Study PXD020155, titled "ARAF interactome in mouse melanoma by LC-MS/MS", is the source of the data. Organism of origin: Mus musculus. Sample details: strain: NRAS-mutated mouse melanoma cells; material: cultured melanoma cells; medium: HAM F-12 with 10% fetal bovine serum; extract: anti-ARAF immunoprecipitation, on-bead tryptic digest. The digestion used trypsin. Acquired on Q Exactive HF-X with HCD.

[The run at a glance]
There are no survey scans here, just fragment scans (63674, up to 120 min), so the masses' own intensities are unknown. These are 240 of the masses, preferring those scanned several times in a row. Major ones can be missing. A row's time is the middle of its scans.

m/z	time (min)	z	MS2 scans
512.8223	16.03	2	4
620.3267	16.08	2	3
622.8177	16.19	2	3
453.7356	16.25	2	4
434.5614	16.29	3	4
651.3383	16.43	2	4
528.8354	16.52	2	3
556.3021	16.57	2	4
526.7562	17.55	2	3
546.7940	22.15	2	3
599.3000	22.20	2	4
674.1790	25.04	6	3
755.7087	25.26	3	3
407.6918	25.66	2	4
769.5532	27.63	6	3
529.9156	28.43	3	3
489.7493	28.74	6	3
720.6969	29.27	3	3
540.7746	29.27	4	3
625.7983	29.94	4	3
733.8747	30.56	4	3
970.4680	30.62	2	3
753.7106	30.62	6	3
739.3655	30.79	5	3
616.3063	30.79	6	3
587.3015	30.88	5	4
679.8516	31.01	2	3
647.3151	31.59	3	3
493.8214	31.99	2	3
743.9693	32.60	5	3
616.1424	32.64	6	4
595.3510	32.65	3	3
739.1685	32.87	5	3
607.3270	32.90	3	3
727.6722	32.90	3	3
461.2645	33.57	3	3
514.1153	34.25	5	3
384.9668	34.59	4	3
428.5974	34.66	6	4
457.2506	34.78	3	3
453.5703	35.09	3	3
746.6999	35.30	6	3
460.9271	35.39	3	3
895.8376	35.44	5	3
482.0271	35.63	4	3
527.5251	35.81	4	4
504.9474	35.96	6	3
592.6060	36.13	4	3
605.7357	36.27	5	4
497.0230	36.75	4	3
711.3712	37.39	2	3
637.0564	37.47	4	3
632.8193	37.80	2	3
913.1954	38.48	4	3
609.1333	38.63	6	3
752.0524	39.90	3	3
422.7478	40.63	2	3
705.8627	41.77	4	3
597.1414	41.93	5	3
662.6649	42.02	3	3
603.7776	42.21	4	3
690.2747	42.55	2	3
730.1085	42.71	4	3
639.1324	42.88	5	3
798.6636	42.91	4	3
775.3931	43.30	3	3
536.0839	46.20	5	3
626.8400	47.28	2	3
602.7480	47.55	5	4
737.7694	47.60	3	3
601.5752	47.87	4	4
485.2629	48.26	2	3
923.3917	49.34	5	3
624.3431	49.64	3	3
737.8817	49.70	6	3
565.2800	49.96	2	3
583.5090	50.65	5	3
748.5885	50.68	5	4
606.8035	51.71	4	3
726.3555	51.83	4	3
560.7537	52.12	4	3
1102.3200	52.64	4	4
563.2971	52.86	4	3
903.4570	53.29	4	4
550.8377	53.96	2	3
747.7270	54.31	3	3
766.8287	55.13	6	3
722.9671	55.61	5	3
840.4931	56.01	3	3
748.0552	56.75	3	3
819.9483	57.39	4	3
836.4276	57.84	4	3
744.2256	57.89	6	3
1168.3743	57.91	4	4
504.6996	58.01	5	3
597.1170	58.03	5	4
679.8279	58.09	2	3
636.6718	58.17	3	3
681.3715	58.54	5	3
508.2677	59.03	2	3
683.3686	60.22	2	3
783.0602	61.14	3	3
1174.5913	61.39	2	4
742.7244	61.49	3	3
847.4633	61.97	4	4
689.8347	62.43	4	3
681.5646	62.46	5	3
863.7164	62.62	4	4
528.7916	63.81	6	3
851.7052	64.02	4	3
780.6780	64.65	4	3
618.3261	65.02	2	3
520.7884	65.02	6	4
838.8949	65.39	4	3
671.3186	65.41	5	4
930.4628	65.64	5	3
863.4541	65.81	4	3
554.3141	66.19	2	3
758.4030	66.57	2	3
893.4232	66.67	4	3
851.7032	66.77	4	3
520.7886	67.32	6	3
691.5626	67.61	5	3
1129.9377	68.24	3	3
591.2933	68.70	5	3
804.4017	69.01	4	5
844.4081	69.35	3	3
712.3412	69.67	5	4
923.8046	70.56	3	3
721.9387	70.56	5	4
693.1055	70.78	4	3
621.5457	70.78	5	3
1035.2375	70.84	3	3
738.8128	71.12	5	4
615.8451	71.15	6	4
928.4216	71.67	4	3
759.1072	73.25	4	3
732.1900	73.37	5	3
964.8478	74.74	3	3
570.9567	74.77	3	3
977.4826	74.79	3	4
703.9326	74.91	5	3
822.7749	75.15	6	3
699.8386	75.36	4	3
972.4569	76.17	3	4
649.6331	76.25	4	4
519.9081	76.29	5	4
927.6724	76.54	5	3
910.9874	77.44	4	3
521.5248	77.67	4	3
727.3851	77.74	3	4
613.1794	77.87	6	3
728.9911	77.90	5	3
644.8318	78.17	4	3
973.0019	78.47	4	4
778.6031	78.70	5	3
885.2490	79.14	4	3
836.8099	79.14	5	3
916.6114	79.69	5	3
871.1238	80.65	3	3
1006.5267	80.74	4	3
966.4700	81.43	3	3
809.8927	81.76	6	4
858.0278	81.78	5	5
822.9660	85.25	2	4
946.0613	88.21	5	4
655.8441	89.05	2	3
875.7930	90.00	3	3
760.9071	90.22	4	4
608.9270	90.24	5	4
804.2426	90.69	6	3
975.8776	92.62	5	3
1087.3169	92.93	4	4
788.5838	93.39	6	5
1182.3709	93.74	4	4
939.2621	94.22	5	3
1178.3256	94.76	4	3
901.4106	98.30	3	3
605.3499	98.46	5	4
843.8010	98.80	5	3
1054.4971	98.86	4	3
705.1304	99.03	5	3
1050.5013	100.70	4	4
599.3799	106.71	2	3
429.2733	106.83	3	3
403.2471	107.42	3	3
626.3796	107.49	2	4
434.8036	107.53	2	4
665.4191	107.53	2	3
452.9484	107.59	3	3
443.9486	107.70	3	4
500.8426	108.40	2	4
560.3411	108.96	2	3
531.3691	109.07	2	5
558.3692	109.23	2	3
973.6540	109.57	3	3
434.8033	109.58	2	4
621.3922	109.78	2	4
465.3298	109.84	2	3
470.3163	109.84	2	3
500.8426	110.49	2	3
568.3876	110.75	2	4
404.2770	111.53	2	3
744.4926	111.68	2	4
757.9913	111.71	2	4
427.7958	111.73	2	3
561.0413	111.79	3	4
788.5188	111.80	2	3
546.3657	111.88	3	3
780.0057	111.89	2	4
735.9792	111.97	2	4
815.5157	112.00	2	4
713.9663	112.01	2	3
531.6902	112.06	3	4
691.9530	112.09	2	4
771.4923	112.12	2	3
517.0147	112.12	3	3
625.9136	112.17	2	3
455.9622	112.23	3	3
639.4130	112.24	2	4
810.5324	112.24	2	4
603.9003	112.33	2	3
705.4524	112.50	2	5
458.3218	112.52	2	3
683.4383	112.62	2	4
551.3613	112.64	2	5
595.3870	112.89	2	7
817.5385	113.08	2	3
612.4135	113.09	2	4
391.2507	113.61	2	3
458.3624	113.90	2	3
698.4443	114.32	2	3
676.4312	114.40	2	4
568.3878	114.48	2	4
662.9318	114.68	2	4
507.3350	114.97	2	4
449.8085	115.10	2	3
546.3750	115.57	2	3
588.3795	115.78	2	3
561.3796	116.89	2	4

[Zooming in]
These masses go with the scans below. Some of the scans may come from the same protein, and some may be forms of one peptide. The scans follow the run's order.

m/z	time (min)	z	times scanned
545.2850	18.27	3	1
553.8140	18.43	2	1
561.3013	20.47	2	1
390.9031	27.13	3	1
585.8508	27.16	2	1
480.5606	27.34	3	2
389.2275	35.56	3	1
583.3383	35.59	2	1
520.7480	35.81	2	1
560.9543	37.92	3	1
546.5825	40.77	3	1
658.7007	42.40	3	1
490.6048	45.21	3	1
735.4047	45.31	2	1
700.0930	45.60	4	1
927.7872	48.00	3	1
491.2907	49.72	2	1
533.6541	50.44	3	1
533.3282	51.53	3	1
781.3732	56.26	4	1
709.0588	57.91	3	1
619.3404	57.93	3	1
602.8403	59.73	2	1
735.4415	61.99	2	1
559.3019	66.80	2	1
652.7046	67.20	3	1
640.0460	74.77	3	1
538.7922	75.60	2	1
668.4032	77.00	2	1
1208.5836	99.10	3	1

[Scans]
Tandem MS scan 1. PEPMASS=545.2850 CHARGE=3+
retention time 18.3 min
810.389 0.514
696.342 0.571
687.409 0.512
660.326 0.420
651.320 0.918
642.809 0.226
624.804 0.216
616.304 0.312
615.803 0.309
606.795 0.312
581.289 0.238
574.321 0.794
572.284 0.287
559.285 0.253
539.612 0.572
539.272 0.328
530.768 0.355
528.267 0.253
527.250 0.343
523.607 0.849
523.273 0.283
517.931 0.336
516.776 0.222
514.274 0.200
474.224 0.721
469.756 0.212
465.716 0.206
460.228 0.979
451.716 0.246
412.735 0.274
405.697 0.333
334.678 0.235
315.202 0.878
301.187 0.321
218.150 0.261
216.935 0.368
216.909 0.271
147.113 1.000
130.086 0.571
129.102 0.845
Best match: ESRSVHNHLTSAPAK
ID confidence: near certain, 99%
From: Ubinuclein-2 (Ubn2, Q80WC1)
Ions assigned: 147.113 y1+, 651.320 b12-H2O++, 315.202 y3+, 129.102 y1-H2O+, 574.321 y6+, 474.224 b8++, 539.612 p-NH3+++, 130.086 y1-NH3+, 696.342 b6+, 810.389 b7+, 687.409 y7+, 660.326 b12++, 530.768 b9++, 405.697 b7++, 616.304 b11-H2O++ iso1, 615.803 b11-H2O++, 572.284 b10-H2O++, 412.735 y8++, 218.150 y2+, 559.285 b5+, 581.289 b10++, 624.804 b11++, 469.756 y9++, 465.716 b8-NH3++

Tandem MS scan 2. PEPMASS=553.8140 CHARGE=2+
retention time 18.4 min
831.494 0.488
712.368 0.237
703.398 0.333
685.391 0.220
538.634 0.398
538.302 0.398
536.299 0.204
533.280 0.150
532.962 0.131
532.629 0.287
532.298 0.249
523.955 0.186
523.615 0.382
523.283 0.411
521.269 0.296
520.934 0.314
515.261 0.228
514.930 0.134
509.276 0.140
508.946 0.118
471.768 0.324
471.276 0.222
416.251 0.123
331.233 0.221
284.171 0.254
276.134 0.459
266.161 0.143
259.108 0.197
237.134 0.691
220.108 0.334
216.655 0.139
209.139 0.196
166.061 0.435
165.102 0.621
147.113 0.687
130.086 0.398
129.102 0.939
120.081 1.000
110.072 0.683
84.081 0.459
Best match: FQKEKDALK
ID confidence: near certain, 99%
From: Ubinuclein-2 (Ubn2, Q80WC1)
Ions assigned: 120.081 imm. F, 129.102 y1-H2O+, 147.113 y1+, 831.494 y7+, 84.081 imm. K-NH3, 276.134 b2+, 130.086 y1-NH3+, 703.398 y6+, 471.768 y8-NH3++, 515.261 b4-H2O+, 471.276 y8-H2O++, 331.233 y3+, 685.391 y6-H2O+, 259.108 b2-NH3+, 416.251 y7++

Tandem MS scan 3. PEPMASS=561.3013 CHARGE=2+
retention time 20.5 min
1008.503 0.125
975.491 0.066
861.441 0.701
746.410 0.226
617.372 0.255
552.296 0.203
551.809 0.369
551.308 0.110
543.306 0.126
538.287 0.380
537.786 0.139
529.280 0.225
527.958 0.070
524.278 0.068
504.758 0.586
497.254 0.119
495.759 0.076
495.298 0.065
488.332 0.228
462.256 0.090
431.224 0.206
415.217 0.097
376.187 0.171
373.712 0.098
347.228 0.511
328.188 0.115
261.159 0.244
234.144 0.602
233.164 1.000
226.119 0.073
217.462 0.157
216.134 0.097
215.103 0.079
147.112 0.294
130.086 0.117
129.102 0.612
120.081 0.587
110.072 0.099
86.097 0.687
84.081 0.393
Best match: LFDEEGRKK
ID confidence: near certain, 99%
From: Ubinuclein-2 (Ubn2, Q80WC1)
Ions assigned: 233.164 a2+, 861.441 y7+, 86.097 imm. L/I, 129.102 y1-H2O+, 120.081 imm. F, 504.758 y8++, 84.081 imm. K-NH3, 147.112 y1+, 617.372 y5+, 261.159 b2+, 488.332 y4+, 746.410 y6+, 431.224 y7++, 552.296 p-H2O++, 376.187 b3+, 1008.503 y8+, 130.086 y1-NH3+, 373.712 y6++, 495.759 y8-H2O++, 975.491 b8+

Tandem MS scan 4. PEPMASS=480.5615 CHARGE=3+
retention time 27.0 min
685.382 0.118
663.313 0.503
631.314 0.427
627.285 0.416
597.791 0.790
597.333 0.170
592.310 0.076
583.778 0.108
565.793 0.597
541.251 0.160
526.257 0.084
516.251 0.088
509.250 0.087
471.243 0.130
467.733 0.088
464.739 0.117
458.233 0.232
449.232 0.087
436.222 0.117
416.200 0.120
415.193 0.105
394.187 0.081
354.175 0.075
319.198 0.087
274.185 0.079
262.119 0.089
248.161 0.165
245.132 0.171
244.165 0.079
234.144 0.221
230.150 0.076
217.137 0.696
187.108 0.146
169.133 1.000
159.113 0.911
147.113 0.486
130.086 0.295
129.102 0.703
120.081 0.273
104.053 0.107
Best match: SVSDDSEKNMISK
ID confidence: near certain, 99%
From: Cullin-3 (Cul3, Q9JLV5)
Ions assigned: 159.113 a2+, 129.102 y1-H2O+, 147.113 y1+, 627.285 y11++, 130.086 y1-NH3+, 234.144 y2+, 187.108 b2+, 104.053 imm. M, 526.257 y9++, 592.310 y5+

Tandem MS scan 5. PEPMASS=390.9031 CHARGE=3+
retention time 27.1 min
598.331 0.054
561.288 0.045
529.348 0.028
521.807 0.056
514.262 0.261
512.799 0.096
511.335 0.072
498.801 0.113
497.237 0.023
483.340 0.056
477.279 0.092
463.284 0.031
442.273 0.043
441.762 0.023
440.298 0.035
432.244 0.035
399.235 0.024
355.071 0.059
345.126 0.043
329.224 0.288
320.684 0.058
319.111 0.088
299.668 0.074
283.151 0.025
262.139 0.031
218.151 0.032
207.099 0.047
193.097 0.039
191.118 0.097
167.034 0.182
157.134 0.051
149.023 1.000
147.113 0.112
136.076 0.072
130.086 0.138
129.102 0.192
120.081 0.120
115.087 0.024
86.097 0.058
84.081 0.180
Best match: RIEDLRVAAK
ID confidence: near certain, 99%
From: Ubinuclein-2 (Ubn2, Q80WC1)
Ions assigned: 329.224 y6++, 514.262 b4+, 129.102 y1-H2O+, 84.081 imm. K-NH3, 130.086 y1-NH3+, 147.113 y1+, 191.118 b3-H2O++, 512.799 b9++, 477.279 b8++, 86.097 imm. L/I, 440.298 LRVA internal, 218.151 y2+, 399.235 b3+, 497.237 b4-NH3+, 441.762 b7++

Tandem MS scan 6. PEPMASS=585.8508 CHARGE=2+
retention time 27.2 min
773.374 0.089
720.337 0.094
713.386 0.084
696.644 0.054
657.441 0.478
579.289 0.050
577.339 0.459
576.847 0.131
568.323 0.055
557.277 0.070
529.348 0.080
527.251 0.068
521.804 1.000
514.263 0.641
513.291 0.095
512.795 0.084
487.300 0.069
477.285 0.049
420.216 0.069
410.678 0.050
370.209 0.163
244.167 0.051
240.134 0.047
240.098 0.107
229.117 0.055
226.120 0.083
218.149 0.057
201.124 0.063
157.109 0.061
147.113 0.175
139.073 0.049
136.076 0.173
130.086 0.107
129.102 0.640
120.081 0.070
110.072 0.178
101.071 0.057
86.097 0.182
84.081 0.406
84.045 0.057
The same neutral mass as scan 5, at another charge and at about the same time. Shared peaks include scan 5's b4+, b8++, b9++, y1+ and y2+.
Best match: RIEDLRVAAK
ID confidence: very likely, 90%
From: Ubinuclein-2 (Ubn2, Q80WC1)
Ions assigned: 514.263 b4+, 129.102 y1-H2O+, 657.441 y6+, 577.339 p-NH3++, 84.081 imm. K-NH3, 86.097 imm. L/I, 147.113 y1+, 576.847 p-H2O++, 130.086 y1-NH3+, 512.795 b9++, 201.124 y2-NH3+, 218.149 y2+, 84.045 imm. E-H2O, 477.285 b8++

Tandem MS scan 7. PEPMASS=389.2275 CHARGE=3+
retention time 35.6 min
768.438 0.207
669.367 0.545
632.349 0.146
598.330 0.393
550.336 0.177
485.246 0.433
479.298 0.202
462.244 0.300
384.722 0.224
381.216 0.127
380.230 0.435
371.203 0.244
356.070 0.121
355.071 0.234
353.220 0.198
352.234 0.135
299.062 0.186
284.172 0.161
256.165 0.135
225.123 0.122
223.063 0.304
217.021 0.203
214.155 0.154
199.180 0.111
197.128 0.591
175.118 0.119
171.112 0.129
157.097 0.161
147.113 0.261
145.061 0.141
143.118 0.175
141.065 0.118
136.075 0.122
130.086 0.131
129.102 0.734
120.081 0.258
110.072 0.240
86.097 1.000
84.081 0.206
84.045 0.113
Best match: QLGVVALNSHK
ID confidence: near certain, 99%
From: Ubinuclein-2 (Ubn2, Q80WC1)
Ions assigned: 86.097 imm. L/I, 129.102 y1-H2O+, 669.367 y6+, 380.230 b4-H2O+, 485.246 y4+, 598.330 y5+, 147.113 y1+, 371.203 y3+, 110.072 imm. H, 384.722 y7++, 768.438 y7+, 84.081 imm. K-NH3, 479.298 b5-H2O+, 550.336 b6-H2O+, 143.118 LG-CO internal, 157.097 GV internal, 284.172 y2+, 214.155 a2+, 256.165 GVV internal, 130.086 y1-NH3+, 171.112 LG internal, 381.216 b4-NH3+, 225.123 b2-NH3+, 84.045 imm. Q-NH3

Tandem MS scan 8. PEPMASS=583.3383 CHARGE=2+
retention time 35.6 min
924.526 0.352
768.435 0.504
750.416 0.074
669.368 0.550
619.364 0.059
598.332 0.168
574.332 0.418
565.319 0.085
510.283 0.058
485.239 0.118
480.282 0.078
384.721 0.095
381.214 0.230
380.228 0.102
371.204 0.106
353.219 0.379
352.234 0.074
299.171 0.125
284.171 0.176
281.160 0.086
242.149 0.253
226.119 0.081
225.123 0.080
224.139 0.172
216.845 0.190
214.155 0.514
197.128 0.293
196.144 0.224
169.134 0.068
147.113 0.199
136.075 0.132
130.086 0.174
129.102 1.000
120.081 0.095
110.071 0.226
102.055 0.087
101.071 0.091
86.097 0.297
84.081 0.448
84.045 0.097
The same neutral mass as scan 7, at another charge and at about the same time. Recurring here: scan 7's y1+, y2+, y3+, y5+, y6+, y7+ and y7++.
Best match: QLGVVALNSHK
ID confidence: near certain, 99%
From: Ubinuclein-2 (Ubn2, Q80WC1)
Ions assigned: 129.102 y1-H2O+, 669.368 y6+, 214.155 a2+, 768.435 y7+, 84.081 imm. K-NH3, 574.332 p-H2O++, 924.526 y9+, 86.097 imm. L/I, 242.149 b2+, 381.214 b4-NH3+, 110.071 imm. H, 147.113 y1+, 284.171 y2+, 130.086 y1-NH3+, 224.139 b2-H2O+, 598.332 y5+, 299.171 b3+, 371.204 y3+, 380.228 b4-H2O+, 84.045 imm. Q-NH3, 384.721 y7++, 101.071 a1+, 281.160 b3-H2O+, 225.123 b2-NH3+, 480.282 b5-NH3+, 510.283 b10++

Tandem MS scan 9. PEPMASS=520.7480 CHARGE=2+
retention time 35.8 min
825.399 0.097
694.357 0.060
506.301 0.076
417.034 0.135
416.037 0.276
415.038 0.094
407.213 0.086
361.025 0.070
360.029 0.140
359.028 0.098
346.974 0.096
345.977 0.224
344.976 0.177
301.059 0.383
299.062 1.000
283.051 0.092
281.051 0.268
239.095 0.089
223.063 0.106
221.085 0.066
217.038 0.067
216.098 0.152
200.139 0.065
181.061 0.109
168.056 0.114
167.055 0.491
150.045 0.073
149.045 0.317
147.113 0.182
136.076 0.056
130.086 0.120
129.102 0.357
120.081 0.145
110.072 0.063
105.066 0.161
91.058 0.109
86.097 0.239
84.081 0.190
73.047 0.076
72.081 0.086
Best match: SQSAEDYLK
ID confidence: very likely, 90%
From: Ubinuclein-2 (Ubn2, Q80WC1)
Ions assigned: 129.102 y1-H2O+, 86.097 imm. L/I, 84.081 imm. K-NH3, 147.113 y1+, 216.098 b2+, 130.086 y1-NH3+, 825.399 y7+, 136.076 imm. Y

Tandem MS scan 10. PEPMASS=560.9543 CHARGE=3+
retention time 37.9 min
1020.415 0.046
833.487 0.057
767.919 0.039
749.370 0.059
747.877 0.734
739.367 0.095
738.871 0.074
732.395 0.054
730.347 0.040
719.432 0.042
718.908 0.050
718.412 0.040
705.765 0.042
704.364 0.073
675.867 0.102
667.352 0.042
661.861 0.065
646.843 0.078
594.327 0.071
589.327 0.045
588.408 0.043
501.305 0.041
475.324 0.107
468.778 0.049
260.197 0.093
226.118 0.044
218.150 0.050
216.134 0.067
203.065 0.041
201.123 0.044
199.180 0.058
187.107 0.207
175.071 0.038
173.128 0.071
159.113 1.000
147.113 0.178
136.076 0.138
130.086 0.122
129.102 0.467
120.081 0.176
Relative to scan 4, the neutral mass is about 241.18 Da heavier. The peaks in common include scan 4's b2+ and y1+. Moved by the same mass, divided by the ion's charge: that scan's y2+ to 475.324 (y4+ here), y5+ to 833.487 (y7+ here), y9++ to 646.843 (y11++ here), y11++ to 747.877 (y13++ here).
Best match: SVSDDSEKNMISKLK
ID confidence: near certain, 99%
From: Cullin-3 (Cul3, Q9JLV5)
Ions assigned: 159.113 a2+, 747.877 y13++, 129.102 y1-H2O+, 187.107 b2+, 147.113 y1+, 130.086 y1-NH3+, 475.324 y4+, 739.367 y13-NH3++, 260.197 y2+, 646.843 y11++, 738.871 y13-H2O++, 704.364 y12++, 173.128 IS-CO internal, 216.134 SK internal, 833.487 y7+, 201.123 IS internal, 588.408 y5+, 203.065 SD internal, 175.071 SD-CO internal

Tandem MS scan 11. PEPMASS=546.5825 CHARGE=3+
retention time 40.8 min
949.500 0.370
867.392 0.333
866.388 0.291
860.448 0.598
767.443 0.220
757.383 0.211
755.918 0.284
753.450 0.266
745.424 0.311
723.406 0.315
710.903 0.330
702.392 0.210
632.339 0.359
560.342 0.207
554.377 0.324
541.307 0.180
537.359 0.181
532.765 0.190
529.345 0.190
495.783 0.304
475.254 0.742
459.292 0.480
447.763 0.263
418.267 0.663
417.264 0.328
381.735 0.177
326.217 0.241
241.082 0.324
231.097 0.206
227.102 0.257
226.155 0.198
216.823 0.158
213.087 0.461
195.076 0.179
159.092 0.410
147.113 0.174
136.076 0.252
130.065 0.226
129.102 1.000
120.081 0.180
Best match: EEEWDPEYTPKSK
ID confidence: near certain, 99%
From: Bcl-2-associated transcription factor 1 (Bclaf1, Q8K019) (or a close relative)
Ions assigned: 129.102 y1-H2O+, 475.254 y8++, 459.292 y4+, 159.092 imm. W, 949.500 y8+, 241.082 b2-H2O+, 723.406 y6+, 136.076 imm. Y, 560.342 y5+, 231.097 a2+, 532.765 y9++, 147.113 y1+

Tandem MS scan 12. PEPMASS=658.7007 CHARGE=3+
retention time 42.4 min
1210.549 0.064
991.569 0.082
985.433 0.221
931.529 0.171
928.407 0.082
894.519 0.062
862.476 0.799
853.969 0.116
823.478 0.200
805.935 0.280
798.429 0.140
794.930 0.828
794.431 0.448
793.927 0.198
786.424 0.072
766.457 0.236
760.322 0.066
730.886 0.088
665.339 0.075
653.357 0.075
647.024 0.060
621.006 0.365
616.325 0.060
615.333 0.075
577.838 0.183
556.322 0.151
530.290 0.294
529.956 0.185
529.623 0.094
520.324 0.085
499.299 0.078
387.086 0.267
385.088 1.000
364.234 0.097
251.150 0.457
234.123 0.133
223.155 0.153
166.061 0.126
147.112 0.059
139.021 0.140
Best match: LHLNVQDDRLREPLQK
ID confidence: very likely, 90%
From: Ubinuclein-2 (Ubn2, Q80WC1)
Ions assigned: 862.476 y14++, 251.150 b2+, 621.006 y15+++, 805.935 y13++, 793.927 b13++, 577.838 y9++, 223.155 a2+, 853.969 y14-NH3++, 364.234 b3+, 520.324 y8++, 147.112 y1+

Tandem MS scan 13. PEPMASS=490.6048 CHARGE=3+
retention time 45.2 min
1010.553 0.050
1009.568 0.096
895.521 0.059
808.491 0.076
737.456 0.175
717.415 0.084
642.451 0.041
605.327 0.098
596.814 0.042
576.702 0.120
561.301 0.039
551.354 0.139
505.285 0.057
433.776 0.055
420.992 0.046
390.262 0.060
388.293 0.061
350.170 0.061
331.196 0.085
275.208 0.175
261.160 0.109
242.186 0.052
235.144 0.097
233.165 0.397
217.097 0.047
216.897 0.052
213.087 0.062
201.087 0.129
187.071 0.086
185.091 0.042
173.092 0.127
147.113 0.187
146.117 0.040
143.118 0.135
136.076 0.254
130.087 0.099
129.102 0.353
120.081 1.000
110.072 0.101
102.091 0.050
Best match: FLAENSASVYIKK
ID confidence: near certain, 99%
From: Cullin-3 (Cul3, Q9JLV5)
Ions assigned: 120.081 imm. F, 233.165 a2+, 129.102 y1-H2O+, 136.076 imm. Y, 147.113 y1+, 275.208 y2+, 737.456 y6+, 551.354 y4+, 201.087 AE internal, 173.092 AE-CO internal, 261.160 b2+, 130.087 y1-NH3+, 605.327 y11++, 1009.568 y9+, 808.491 y7+, 350.170 SVY internal, 388.293 y3+, 895.521 y8+, 505.285 y9++, 242.186 IK internal, 596.814 y11-NH3++, 561.301 y10-NH3++

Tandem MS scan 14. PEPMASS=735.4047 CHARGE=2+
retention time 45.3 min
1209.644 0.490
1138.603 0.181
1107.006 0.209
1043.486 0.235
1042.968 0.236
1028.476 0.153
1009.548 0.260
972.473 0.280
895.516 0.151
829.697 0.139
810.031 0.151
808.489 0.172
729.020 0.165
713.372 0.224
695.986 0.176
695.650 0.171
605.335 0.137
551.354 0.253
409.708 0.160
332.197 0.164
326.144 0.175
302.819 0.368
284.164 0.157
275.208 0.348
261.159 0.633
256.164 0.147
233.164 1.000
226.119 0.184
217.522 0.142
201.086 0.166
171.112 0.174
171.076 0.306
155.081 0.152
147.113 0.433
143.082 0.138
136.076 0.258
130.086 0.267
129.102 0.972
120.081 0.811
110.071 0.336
Same neutral mass as scan 13, in a different charge state and at about the same time. Shared peaks include scan 13's b2+, y1+, y2+, y4+, y7+, y8+, y9+ and y11++.
Best match: FLAENSASVYIKK
ID confidence: near certain, 99%
From: Cullin-3 (Cul3, Q9JLV5)
Ions assigned: 233.164 a2+, 129.102 y1-H2O+, 120.081 imm. F, 261.159 b2+, 1209.644 y11+, 147.113 y1+, 275.208 y2+, 130.086 y1-NH3+, 1009.548 y9+, 136.076 imm. Y, 551.354 y4+, 1138.603 y10+, 808.489 y7+, 201.086 AE internal, 332.197 b3+, 895.516 y8+, 605.335 y11++

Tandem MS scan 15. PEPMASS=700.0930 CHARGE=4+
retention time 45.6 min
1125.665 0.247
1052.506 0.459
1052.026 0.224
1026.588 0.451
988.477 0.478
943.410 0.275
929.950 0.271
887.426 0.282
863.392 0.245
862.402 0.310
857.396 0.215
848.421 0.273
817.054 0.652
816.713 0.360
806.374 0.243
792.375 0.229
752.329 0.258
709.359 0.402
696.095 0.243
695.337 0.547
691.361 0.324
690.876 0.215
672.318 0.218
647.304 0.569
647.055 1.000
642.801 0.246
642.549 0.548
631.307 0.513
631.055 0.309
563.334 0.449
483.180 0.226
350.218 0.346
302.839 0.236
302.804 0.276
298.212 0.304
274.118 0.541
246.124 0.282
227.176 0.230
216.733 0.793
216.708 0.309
Best match: LVHTEDPFTDEHKERQEVEM[Oxidation]LAK
ID confidence: very likely, 90%
From: Ubinuclein-2 (Ubn2, Q80WC1)
Ions assigned: 647.055 y21++++, 817.054 y20+++ iso1, 647.304 y21++++ iso1, 695.337 b6+, 816.713 y20+++, 350.218 b3+, 862.402 y21+++, 929.950 y15++, 642.801 b11++, 792.375 b7+, 1052.026 y17++

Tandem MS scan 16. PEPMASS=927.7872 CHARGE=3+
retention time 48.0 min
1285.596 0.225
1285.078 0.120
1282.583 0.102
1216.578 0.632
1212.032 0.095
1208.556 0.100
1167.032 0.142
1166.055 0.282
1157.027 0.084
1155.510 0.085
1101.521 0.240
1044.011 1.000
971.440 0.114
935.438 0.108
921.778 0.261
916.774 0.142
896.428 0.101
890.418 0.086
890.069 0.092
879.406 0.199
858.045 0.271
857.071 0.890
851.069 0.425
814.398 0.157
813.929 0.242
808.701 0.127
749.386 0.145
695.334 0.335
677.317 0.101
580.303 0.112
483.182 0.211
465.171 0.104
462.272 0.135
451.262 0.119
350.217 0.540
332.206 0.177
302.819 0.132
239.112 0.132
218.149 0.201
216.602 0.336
Against scan 15, this peptide measures about 16.00 Da lighter. Recurring here: that scan's b3+ and b6+. Shifted by that mass, divided by the ion's charge: that scan's y17++ to 1044.011, y21+++ to 857.071.
Best match: LVHTEDPFTDEHKERQEVEMLAK
ID confidence: very likely, 90%
From: Ubinuclein-2 (Ubn2, Q80WC1)
Ions assigned: 1044.011 y17++, 857.071 y21+++, 1216.578 y20++, 350.217 b3+, 695.334 b6+, 1166.055 y19++, 921.778 p-H2O+++, 813.929 y13++, 1101.521 y18++, 483.182 HTED internal, 218.149 y2+, 332.206 b3-H2O+, 749.386 y12++, 462.272 y4+, 239.112 HT internal, 1285.078 y21++, 451.262 b4+, 580.303 b5+, 1282.583 b21++, 677.317 b6-H2O+, 1155.510 b10+, 1157.027 y19-H2O++

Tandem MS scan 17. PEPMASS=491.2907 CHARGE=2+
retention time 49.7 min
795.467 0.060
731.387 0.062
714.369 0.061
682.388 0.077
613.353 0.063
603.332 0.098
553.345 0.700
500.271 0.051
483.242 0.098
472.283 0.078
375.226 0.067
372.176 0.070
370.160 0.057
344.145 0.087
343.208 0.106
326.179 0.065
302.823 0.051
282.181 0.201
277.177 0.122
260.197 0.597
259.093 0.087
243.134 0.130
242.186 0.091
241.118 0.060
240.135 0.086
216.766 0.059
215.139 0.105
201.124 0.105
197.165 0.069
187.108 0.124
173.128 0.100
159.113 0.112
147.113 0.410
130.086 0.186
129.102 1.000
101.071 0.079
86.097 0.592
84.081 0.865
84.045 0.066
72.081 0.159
Best match: VSLEPLPAR
ID confidence: near certain, 99%
From: Ubinuclein-2 (Ubn2, Q80WC1)
Ions assigned: 553.345 y5+, 86.097 imm. L/I, 282.181 b3-H2O+, 72.081 imm. V, 187.108 b2+, 277.177 y5++, 159.113 a2+, 343.208 y3+, 682.388 y6+, 84.045 imm. E-H2O, 326.179 y3-NH3+, 795.467 y7+
Another precursor seems to contribute: KEELLKQLDDLK (3+, m/z 491.28): 147.113 y1+, 260.197 y2+, 375.226 y3+, 500.271 b4+, 603.332 y5+, 613.353 b5+

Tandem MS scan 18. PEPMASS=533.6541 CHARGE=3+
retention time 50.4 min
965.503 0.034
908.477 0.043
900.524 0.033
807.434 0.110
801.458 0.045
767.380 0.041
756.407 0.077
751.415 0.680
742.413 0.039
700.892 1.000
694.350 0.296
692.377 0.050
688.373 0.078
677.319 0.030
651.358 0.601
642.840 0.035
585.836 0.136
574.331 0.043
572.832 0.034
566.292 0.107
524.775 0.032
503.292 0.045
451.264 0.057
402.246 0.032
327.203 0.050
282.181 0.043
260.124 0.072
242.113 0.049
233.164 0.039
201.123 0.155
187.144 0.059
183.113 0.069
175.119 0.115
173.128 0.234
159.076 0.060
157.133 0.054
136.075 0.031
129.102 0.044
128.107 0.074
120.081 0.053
Best match: LDLLLEKTRELQK
ID confidence: toss-up, 60%
Competing matches: LLFRSLRNNLPQK (long shot, 10%); another sequence or form (long shot, 30%)
From: CDK5 regulatory subunit-associated protein 3 (Cdk5rap3, Q99LM2), if the peptide is right
Ions assigned, taking the likeliest candidate: 201.123 a2+, 129.102 y1-H2O+, 572.832 y9++
Another precursor seems to contribute: TGTIQDYIR (2+, m/z 533.78): 159.076 b2+, 175.119 y1+, 260.124 b3+, 451.264 y3+, 566.292 y4+, 694.350 y5+, 807.434 y6+, 965.503 y8+

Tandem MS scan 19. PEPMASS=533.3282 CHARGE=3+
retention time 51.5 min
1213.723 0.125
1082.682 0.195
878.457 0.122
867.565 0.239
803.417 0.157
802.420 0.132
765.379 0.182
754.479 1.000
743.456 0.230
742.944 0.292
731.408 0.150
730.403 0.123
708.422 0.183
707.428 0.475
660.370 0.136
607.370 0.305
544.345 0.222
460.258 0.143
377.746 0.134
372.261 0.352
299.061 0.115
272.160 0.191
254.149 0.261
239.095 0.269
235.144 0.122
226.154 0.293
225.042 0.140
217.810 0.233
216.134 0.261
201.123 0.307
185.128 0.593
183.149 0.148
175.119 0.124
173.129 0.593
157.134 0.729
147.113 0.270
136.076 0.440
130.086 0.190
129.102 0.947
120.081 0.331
Best match: LASIMSKLPLATPKK
ID confidence: near certain, 99%
From: Ubinuclein-2 (Ubn2, Q80WC1)
Ions assigned: 754.479 y7+, 129.102 y1-H2O+, 157.134 a2+, 173.129 SI-CO internal, 185.128 b2+, 707.428 y13++, 372.261 y3+, 201.123 SI internal, 607.370 y11++, 226.154 PK internal, 742.944 y14++, 147.113 y1+, 216.134 SK internal, 254.149 b3-H2O+, 867.565 y8+, 544.345 y5+, 1082.682 y10+, 272.160 b3+, 130.086 y1-NH3+, 731.408 b7+, 460.258 IMSK internal, 377.746 y7++, 1213.723 y11+

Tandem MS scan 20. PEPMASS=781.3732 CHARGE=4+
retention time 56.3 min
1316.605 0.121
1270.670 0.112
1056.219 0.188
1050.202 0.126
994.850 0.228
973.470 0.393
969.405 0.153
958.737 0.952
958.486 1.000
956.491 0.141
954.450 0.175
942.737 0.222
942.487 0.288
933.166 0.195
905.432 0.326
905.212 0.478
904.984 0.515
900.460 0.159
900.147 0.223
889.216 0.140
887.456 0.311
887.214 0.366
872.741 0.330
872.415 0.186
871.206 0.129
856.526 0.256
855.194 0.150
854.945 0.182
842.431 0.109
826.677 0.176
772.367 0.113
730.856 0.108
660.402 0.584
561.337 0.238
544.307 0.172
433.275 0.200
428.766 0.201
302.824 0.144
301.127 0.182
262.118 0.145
Best match: not identified

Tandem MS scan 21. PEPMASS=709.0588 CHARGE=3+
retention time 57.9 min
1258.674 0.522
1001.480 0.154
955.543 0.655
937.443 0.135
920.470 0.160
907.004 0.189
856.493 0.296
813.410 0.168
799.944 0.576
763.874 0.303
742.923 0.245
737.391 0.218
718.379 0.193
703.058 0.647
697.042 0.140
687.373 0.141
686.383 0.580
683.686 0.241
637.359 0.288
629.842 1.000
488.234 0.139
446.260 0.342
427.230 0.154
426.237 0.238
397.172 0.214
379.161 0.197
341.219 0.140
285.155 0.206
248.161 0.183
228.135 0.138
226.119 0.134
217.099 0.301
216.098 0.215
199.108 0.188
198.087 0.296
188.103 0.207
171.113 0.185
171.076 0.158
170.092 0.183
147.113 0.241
Best match: QSPTLNLLPSNRTSGLPTTK
ID confidence: near certain, 99%
From: Ubinuclein-2 (Ubn2, Q80WC1)
Ions assigned: 629.842 y12++, 955.543 y18++, 703.058 p-H2O+++, 686.383 y13++, 799.944 y15++, 1258.674 y12+, 446.260 y4+, 198.087 b2-H2O+, 856.493 y16++, 637.359 y18+++, 742.923 y14++, 147.113 y1+, 426.237 PTLN internal, 737.391 b7-NH3+, 216.098 b2+, 397.172 b4-NH3+, 188.103 a2+, 285.155 a3+, 907.004 y17++, 199.108 PT internal, 171.113 GL internal, 248.161 y2+, 341.219 LNL internal, 228.135 LN internal

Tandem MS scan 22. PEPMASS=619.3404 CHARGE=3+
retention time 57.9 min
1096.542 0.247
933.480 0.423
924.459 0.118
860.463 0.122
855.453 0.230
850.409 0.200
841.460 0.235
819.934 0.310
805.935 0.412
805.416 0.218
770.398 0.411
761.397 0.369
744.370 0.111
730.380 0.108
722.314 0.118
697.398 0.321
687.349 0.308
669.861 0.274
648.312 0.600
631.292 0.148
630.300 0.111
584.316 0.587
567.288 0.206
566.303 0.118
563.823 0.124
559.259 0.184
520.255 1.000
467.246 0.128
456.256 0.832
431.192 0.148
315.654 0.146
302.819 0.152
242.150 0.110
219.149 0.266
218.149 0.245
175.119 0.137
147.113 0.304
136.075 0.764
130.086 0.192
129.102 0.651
Best match: RDILMDRILPDSGGVAK
ID confidence: very likely, 90%
From: CCR4-NOT transcription complex subunit 1 (Cnot1, Q6ZQ08)
Ions assigned: 129.102 y1-H2O+, 770.398 b14++, 761.397 b14-H2O++, 819.934 b15++, 147.113 y1+, 669.861 b11++, 218.149 y2+, 855.453 b16++, 130.086 y1-NH3+, 563.823 b9++, 744.370 b6+

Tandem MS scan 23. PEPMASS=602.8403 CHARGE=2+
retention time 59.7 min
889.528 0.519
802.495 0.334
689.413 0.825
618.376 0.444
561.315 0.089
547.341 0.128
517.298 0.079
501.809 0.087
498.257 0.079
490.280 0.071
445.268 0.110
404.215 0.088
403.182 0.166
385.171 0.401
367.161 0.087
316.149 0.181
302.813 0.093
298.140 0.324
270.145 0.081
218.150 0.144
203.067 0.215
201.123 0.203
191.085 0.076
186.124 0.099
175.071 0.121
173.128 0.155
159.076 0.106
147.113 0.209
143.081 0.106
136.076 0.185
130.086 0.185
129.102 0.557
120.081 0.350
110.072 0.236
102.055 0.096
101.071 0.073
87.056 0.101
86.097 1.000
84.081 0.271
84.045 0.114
Best match: DSLSLAAMIRK
ID confidence: near certain, 99%
From: Ubinuclein-2 (Ubn2, Q80WC1)
Ions assigned: 86.097 imm. L/I, 689.413 y6+, 129.102 y1-H2O+, 889.528 y8+, 618.376 y5+, 385.171 b4-H2O+, 802.495 y7+, 298.140 b3-H2O+, 84.081 imm. K-NH3, 203.067 b2+, 147.113 y1+, 201.123 SL internal, 130.086 y1-NH3+, 316.149 b3+, 403.182 b4+, 173.128 SL-CO internal, 547.341 y4+, 175.071 a2+, 445.268 y8++, 143.081 AA internal, 501.809 y9++, 498.257 b5-H2O+

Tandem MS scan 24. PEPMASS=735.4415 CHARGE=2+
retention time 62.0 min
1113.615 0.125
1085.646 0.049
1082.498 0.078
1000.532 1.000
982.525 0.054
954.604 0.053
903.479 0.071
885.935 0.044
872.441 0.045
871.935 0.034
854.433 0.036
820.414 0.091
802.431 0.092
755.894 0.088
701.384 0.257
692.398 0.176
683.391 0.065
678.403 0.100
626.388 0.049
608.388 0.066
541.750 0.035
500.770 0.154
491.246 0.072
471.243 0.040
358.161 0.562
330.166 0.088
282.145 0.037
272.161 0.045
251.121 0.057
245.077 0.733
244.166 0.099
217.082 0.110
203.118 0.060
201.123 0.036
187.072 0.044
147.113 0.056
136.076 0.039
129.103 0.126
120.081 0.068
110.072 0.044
Compared with scan 19, this peptide measures about 128.09 Da lighter. Shared peaks include scan 19's b3+ and y1+. Shifted by that mass: that scan's y3+ to 244.166 (y2+ here), y7+ to 626.388 (y6+ here), y10+ to 954.604 (y9+ here), y11+ to 1085.646 (y10+ here).
Best match: LASIMSKLPLATPK
ID confidence: very likely, 90%
From: Ubinuclein-2 (Ubn2, Q80WC1)
Ions assigned: 129.103 y1-H2O+, 244.166 y2+, 147.113 y1+, 954.604 y9+, 626.388 y6+, 1085.646 y10+, 272.161 b3+

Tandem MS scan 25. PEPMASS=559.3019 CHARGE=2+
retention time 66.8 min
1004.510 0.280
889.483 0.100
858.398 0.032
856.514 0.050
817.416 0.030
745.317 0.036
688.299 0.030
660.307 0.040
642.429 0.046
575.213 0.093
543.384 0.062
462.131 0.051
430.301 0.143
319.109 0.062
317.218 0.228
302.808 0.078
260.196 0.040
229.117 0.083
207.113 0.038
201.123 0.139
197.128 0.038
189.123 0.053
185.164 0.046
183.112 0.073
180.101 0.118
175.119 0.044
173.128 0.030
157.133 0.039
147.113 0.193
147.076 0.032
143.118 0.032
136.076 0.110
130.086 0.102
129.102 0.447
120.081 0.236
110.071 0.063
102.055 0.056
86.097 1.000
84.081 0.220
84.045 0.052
Best match: LDNICEAVLK
ID confidence: toss-up, 55%
Competing matches: another sequence or form (toss-up, 45%)
From: Chromodomain-helicase-DNA-binding protein 7 (Chd7, A2AJK6), if the peptide is right
Ions assigned: 86.097 imm. L/I, 129.102 y1-H2O+, 1004.510 y9+, 84.081 imm. K-NH3, 147.113 y1+, 430.301 y4+, 201.123 a2+, 130.086 y1-NH3+, 889.483 y8+, 229.117 b2+, 102.055 imm. E, 84.045 imm. E-H2O, 260.196 y2+, 858.398 b8+, 688.299 b6+

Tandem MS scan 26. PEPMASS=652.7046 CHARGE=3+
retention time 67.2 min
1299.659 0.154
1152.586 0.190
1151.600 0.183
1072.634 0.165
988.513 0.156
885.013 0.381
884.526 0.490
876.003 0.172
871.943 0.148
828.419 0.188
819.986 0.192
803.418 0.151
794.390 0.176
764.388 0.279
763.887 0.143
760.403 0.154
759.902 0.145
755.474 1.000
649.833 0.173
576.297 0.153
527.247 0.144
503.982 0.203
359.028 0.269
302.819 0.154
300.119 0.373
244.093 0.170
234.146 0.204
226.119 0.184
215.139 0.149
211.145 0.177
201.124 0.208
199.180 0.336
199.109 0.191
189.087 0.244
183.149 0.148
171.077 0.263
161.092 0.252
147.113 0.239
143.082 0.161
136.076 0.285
Best match: STEEPIVKVVERELISK
ID confidence: very likely, 90%
From: Cullin-3 (Cul3, Q9JLV5)
Ions assigned: 755.474 y13++, 884.526 y15++, 300.119 b3-H2O+, 171.077 b2-H2O+, 161.092 a2+, 189.087 b2+, 147.113 y1+, 234.146 y2+, 819.986 y14++, 876.003 y15-NH3++, 1072.634 y9+

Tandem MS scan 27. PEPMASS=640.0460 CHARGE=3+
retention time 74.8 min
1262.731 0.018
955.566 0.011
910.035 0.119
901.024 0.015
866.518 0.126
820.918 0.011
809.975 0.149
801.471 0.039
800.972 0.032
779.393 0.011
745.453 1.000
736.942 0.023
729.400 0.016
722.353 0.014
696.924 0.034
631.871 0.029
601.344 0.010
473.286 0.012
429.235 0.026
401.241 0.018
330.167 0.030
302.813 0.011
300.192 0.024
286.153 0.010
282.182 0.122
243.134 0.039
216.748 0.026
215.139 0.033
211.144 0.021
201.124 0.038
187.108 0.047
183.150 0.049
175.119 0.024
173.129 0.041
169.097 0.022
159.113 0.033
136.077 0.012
Best match: VSLEPLPARLLQQGLQR
ID confidence: near certain, 99%
From: Ubinuclein-2 (Ubn2, Q80WC1)
Ions assigned: 745.453 y13++, 809.975 y14++, 866.518 y15++, 282.182 b3-H2O+, 910.035 y16++, 183.150 PL-CO internal, 187.108 b2+, 173.129 SL-CO internal, 801.471 y14-H2O++ iso1, 243.134 LE internal, 201.124 SL internal, 696.924 y12++, 215.139 LE-CO internal, 159.113 a2+, 800.972 y14-H2O++, 330.167 SLE internal, 631.871 y11-NH3++, 429.235 b4+, 175.119 y1+, 300.192 b3+, 736.942 y13-NH3++, 169.097 b2-H2O+, 211.144 PL internal, 1262.731 y11-NH3+, 401.241 a4+, 729.400 y6+, 901.024 y16-H2O++, 473.286 y4+, 955.566 y8+, 601.344 y5+, 286.153 y2-NH3+

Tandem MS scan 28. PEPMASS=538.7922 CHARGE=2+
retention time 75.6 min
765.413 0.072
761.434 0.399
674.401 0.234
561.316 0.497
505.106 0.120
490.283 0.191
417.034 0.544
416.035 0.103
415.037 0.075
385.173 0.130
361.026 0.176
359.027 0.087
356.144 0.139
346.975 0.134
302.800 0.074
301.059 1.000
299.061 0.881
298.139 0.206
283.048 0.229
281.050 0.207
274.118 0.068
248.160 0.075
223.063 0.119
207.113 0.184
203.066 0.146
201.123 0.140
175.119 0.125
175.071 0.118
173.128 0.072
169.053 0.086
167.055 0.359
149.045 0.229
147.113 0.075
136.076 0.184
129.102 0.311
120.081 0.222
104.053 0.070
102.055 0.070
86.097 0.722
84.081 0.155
Relative to scan 23, this peptide measures about 128.10 Da lighter. Shared peaks include that scan's b2+. Shifted by that mass: scan 23's y5+ to 490.283 (y4+ here), y6+ to 561.316 (y5+ here), y7+ to 674.401 (y6+ here), y8+ to 761.434 (y7+ here).
Best match: DSLSLAAMIR
ID confidence: near certain, 99%
From: Ubinuclein-2 (Ubn2, Q80WC1)
Ions assigned: 86.097 imm. L/I, 561.316 y5+, 761.434 y7+, 674.401 y6+, 298.139 b3-H2O+, 490.283 y4+, 203.066 b2+, 385.173 b4-H2O+, 175.119 y1+, 175.071 a2+, 104.053 imm. M

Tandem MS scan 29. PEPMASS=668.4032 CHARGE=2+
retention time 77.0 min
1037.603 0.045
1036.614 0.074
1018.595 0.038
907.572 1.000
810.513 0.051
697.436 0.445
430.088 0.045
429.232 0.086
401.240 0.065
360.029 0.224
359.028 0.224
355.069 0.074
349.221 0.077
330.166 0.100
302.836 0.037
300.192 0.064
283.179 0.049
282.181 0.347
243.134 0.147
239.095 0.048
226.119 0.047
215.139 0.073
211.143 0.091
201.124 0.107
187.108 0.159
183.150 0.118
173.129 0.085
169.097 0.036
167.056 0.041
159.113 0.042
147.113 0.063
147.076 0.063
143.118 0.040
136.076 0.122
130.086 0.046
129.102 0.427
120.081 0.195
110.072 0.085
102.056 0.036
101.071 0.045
Against scan 17, the neutral mass is about 354.22 Da heavier. Recurring here: scan 17's b2+. Shifted by that mass: that scan's y3+ to 697.436 (y6+ here), y5+ to 907.572 (y8+ here), y6+ to 1036.614 (y9+ here).
Best match: VSLEPLPARLLQ
ID confidence: near certain, 99%
From: Ubinuclein-2 (Ubn2, Q80WC1)
Ions assigned: 907.572 y8+, 697.436 y6+, 282.181 b3-H2O+, 187.108 b2+, 243.134 y2-NH3+, 183.150 PL-CO internal, 201.124 SL internal, 330.166 SLE internal, 211.143 PL internal, 429.232 b4+, 173.129 SL-CO internal, 349.221 y6++, 1036.614 y9+, 401.240 a4+, 300.192 b3+, 147.076 y1+, 810.513 y7+, 101.071 imm. Q, 159.113 a2+, 1018.595 y9-H2O+, 169.097 b2-H2O+, 102.056 imm. E

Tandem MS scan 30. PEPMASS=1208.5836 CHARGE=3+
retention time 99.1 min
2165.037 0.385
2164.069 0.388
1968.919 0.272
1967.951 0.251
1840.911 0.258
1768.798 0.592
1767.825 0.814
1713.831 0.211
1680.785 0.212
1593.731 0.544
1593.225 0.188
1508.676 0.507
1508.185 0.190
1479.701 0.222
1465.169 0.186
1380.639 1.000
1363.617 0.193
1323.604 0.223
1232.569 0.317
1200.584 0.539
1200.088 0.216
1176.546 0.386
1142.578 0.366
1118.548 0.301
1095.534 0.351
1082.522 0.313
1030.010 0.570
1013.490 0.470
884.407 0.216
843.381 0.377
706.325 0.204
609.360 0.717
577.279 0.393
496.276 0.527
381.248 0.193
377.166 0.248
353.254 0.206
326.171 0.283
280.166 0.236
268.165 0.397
Best match: LDPLGISCVNFDDAPVTVSSNVGFYGLHESDLDK
ID confidence: near certain, 99%
From: 2-oxoglutarate dehydrogenase complex component E1 (Ogdh, Z4YJV4)
Ions assigned: 1380.639 y12+, 1767.825 y16+, 609.360 b6+, 1593.731 y14+, 496.276 b5+, 1508.676 y28++ iso1, 1013.490 y9+, 268.165 PLG internal, 577.279 y5+, 2164.069 y20+, 1176.546 y10+, 843.381 y7+, 1082.522 y20++, 326.171 b3+, 1967.951 y18+, 1323.604 y11+, 1479.701 y13+, 884.407 y16++, 1680.785 y15+, 706.325 y6+, 381.248 PLGI internal, 1363.617 y25++, 1508.185 y28++, 1593.225 y30++

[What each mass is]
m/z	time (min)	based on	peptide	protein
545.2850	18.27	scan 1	ESRSVHNHLTSAPAK	Ubn2
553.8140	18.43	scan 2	FQKEKDALK	Ubn2
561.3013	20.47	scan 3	LFDEEGRKK	Ubn2
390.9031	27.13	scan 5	RIEDLRVAAK	Ubn2
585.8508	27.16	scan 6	RIEDLRVAAK	Ubn2
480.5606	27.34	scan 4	SVSDDSEKNMISK	Cul3
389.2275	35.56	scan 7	QLGVVALNSHK	Ubn2
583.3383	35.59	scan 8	QLGVVALNSHK	Ubn2
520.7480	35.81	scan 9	SQSAEDYLK	Ubn2
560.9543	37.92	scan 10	SVSDDSEKNMISKLK	Cul3
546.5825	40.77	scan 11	EEEWDPEYTPKSK	Bclaf1 (or a close relative)
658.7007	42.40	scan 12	LHLNVQDDRLREPLQK	Ubn2
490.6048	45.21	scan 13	FLAENSASVYIKK	Cul3
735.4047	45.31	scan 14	FLAENSASVYIKK	Cul3
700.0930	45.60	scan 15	LVHTEDPFTDEHKERQEVEM[Oxidation]LAK	Ubn2
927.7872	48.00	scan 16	LVHTEDPFTDEHKERQEVEMLAK	Ubn2
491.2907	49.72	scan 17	VSLEPLPAR	Ubn2
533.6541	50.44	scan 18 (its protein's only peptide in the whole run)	LDLLLEKTRELQK (uncertain)	Cdk5rap3, if the peptide is right (rests on one peptide)
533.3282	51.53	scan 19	LASIMSKLPLATPKK	Ubn2
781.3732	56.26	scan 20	no label	-
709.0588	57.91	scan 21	QSPTLNLLPSNRTSGLPTTK	Ubn2
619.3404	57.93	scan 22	RDILMDRILPDSGGVAK	Cnot1
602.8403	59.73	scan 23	DSLSLAAMIRK	Ubn2
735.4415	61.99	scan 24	LASIMSKLPLATPK	Ubn2
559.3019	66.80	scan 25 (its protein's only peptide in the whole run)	LDNICEAVLK (uncertain)	Chd7, if the peptide is right (rests on one peptide)
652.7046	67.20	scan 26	STEEPIVKVVERELISK	Cul3
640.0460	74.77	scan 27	VSLEPLPARLLQQGLQR	Ubn2
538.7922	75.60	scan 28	DSLSLAAMIR	Ubn2
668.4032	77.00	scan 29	VSLEPLPARLLQ	Ubn2
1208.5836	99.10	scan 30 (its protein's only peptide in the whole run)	LDPLGISCVNFDDAPVTVSSNVGFYGLHESDLDK	Ogdh (rests on one peptide)

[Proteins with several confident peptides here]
- Scans 1, 2, 3, 5, 6, 7, 8, 9, 12, 15, 16, 17, 19, 21, 23, 24, 27, 28 and 29: 16 peptides of Ubinuclein-2 (Ubn2, Q80WC1). These scans cover residues 145-167, 286-296, 306-325, 445-463, 513-528, 617-625, 649-663, 775-789, 836-852 and 1090-1109 of its 1314 residues.
- Scans 4, 10, 13, 14 and 26: 4 peptides of Cullin-3 (Cul3, Q9JLV5). These scans cover residues 224-236, 255-271 and 445-459 of its 768 residues.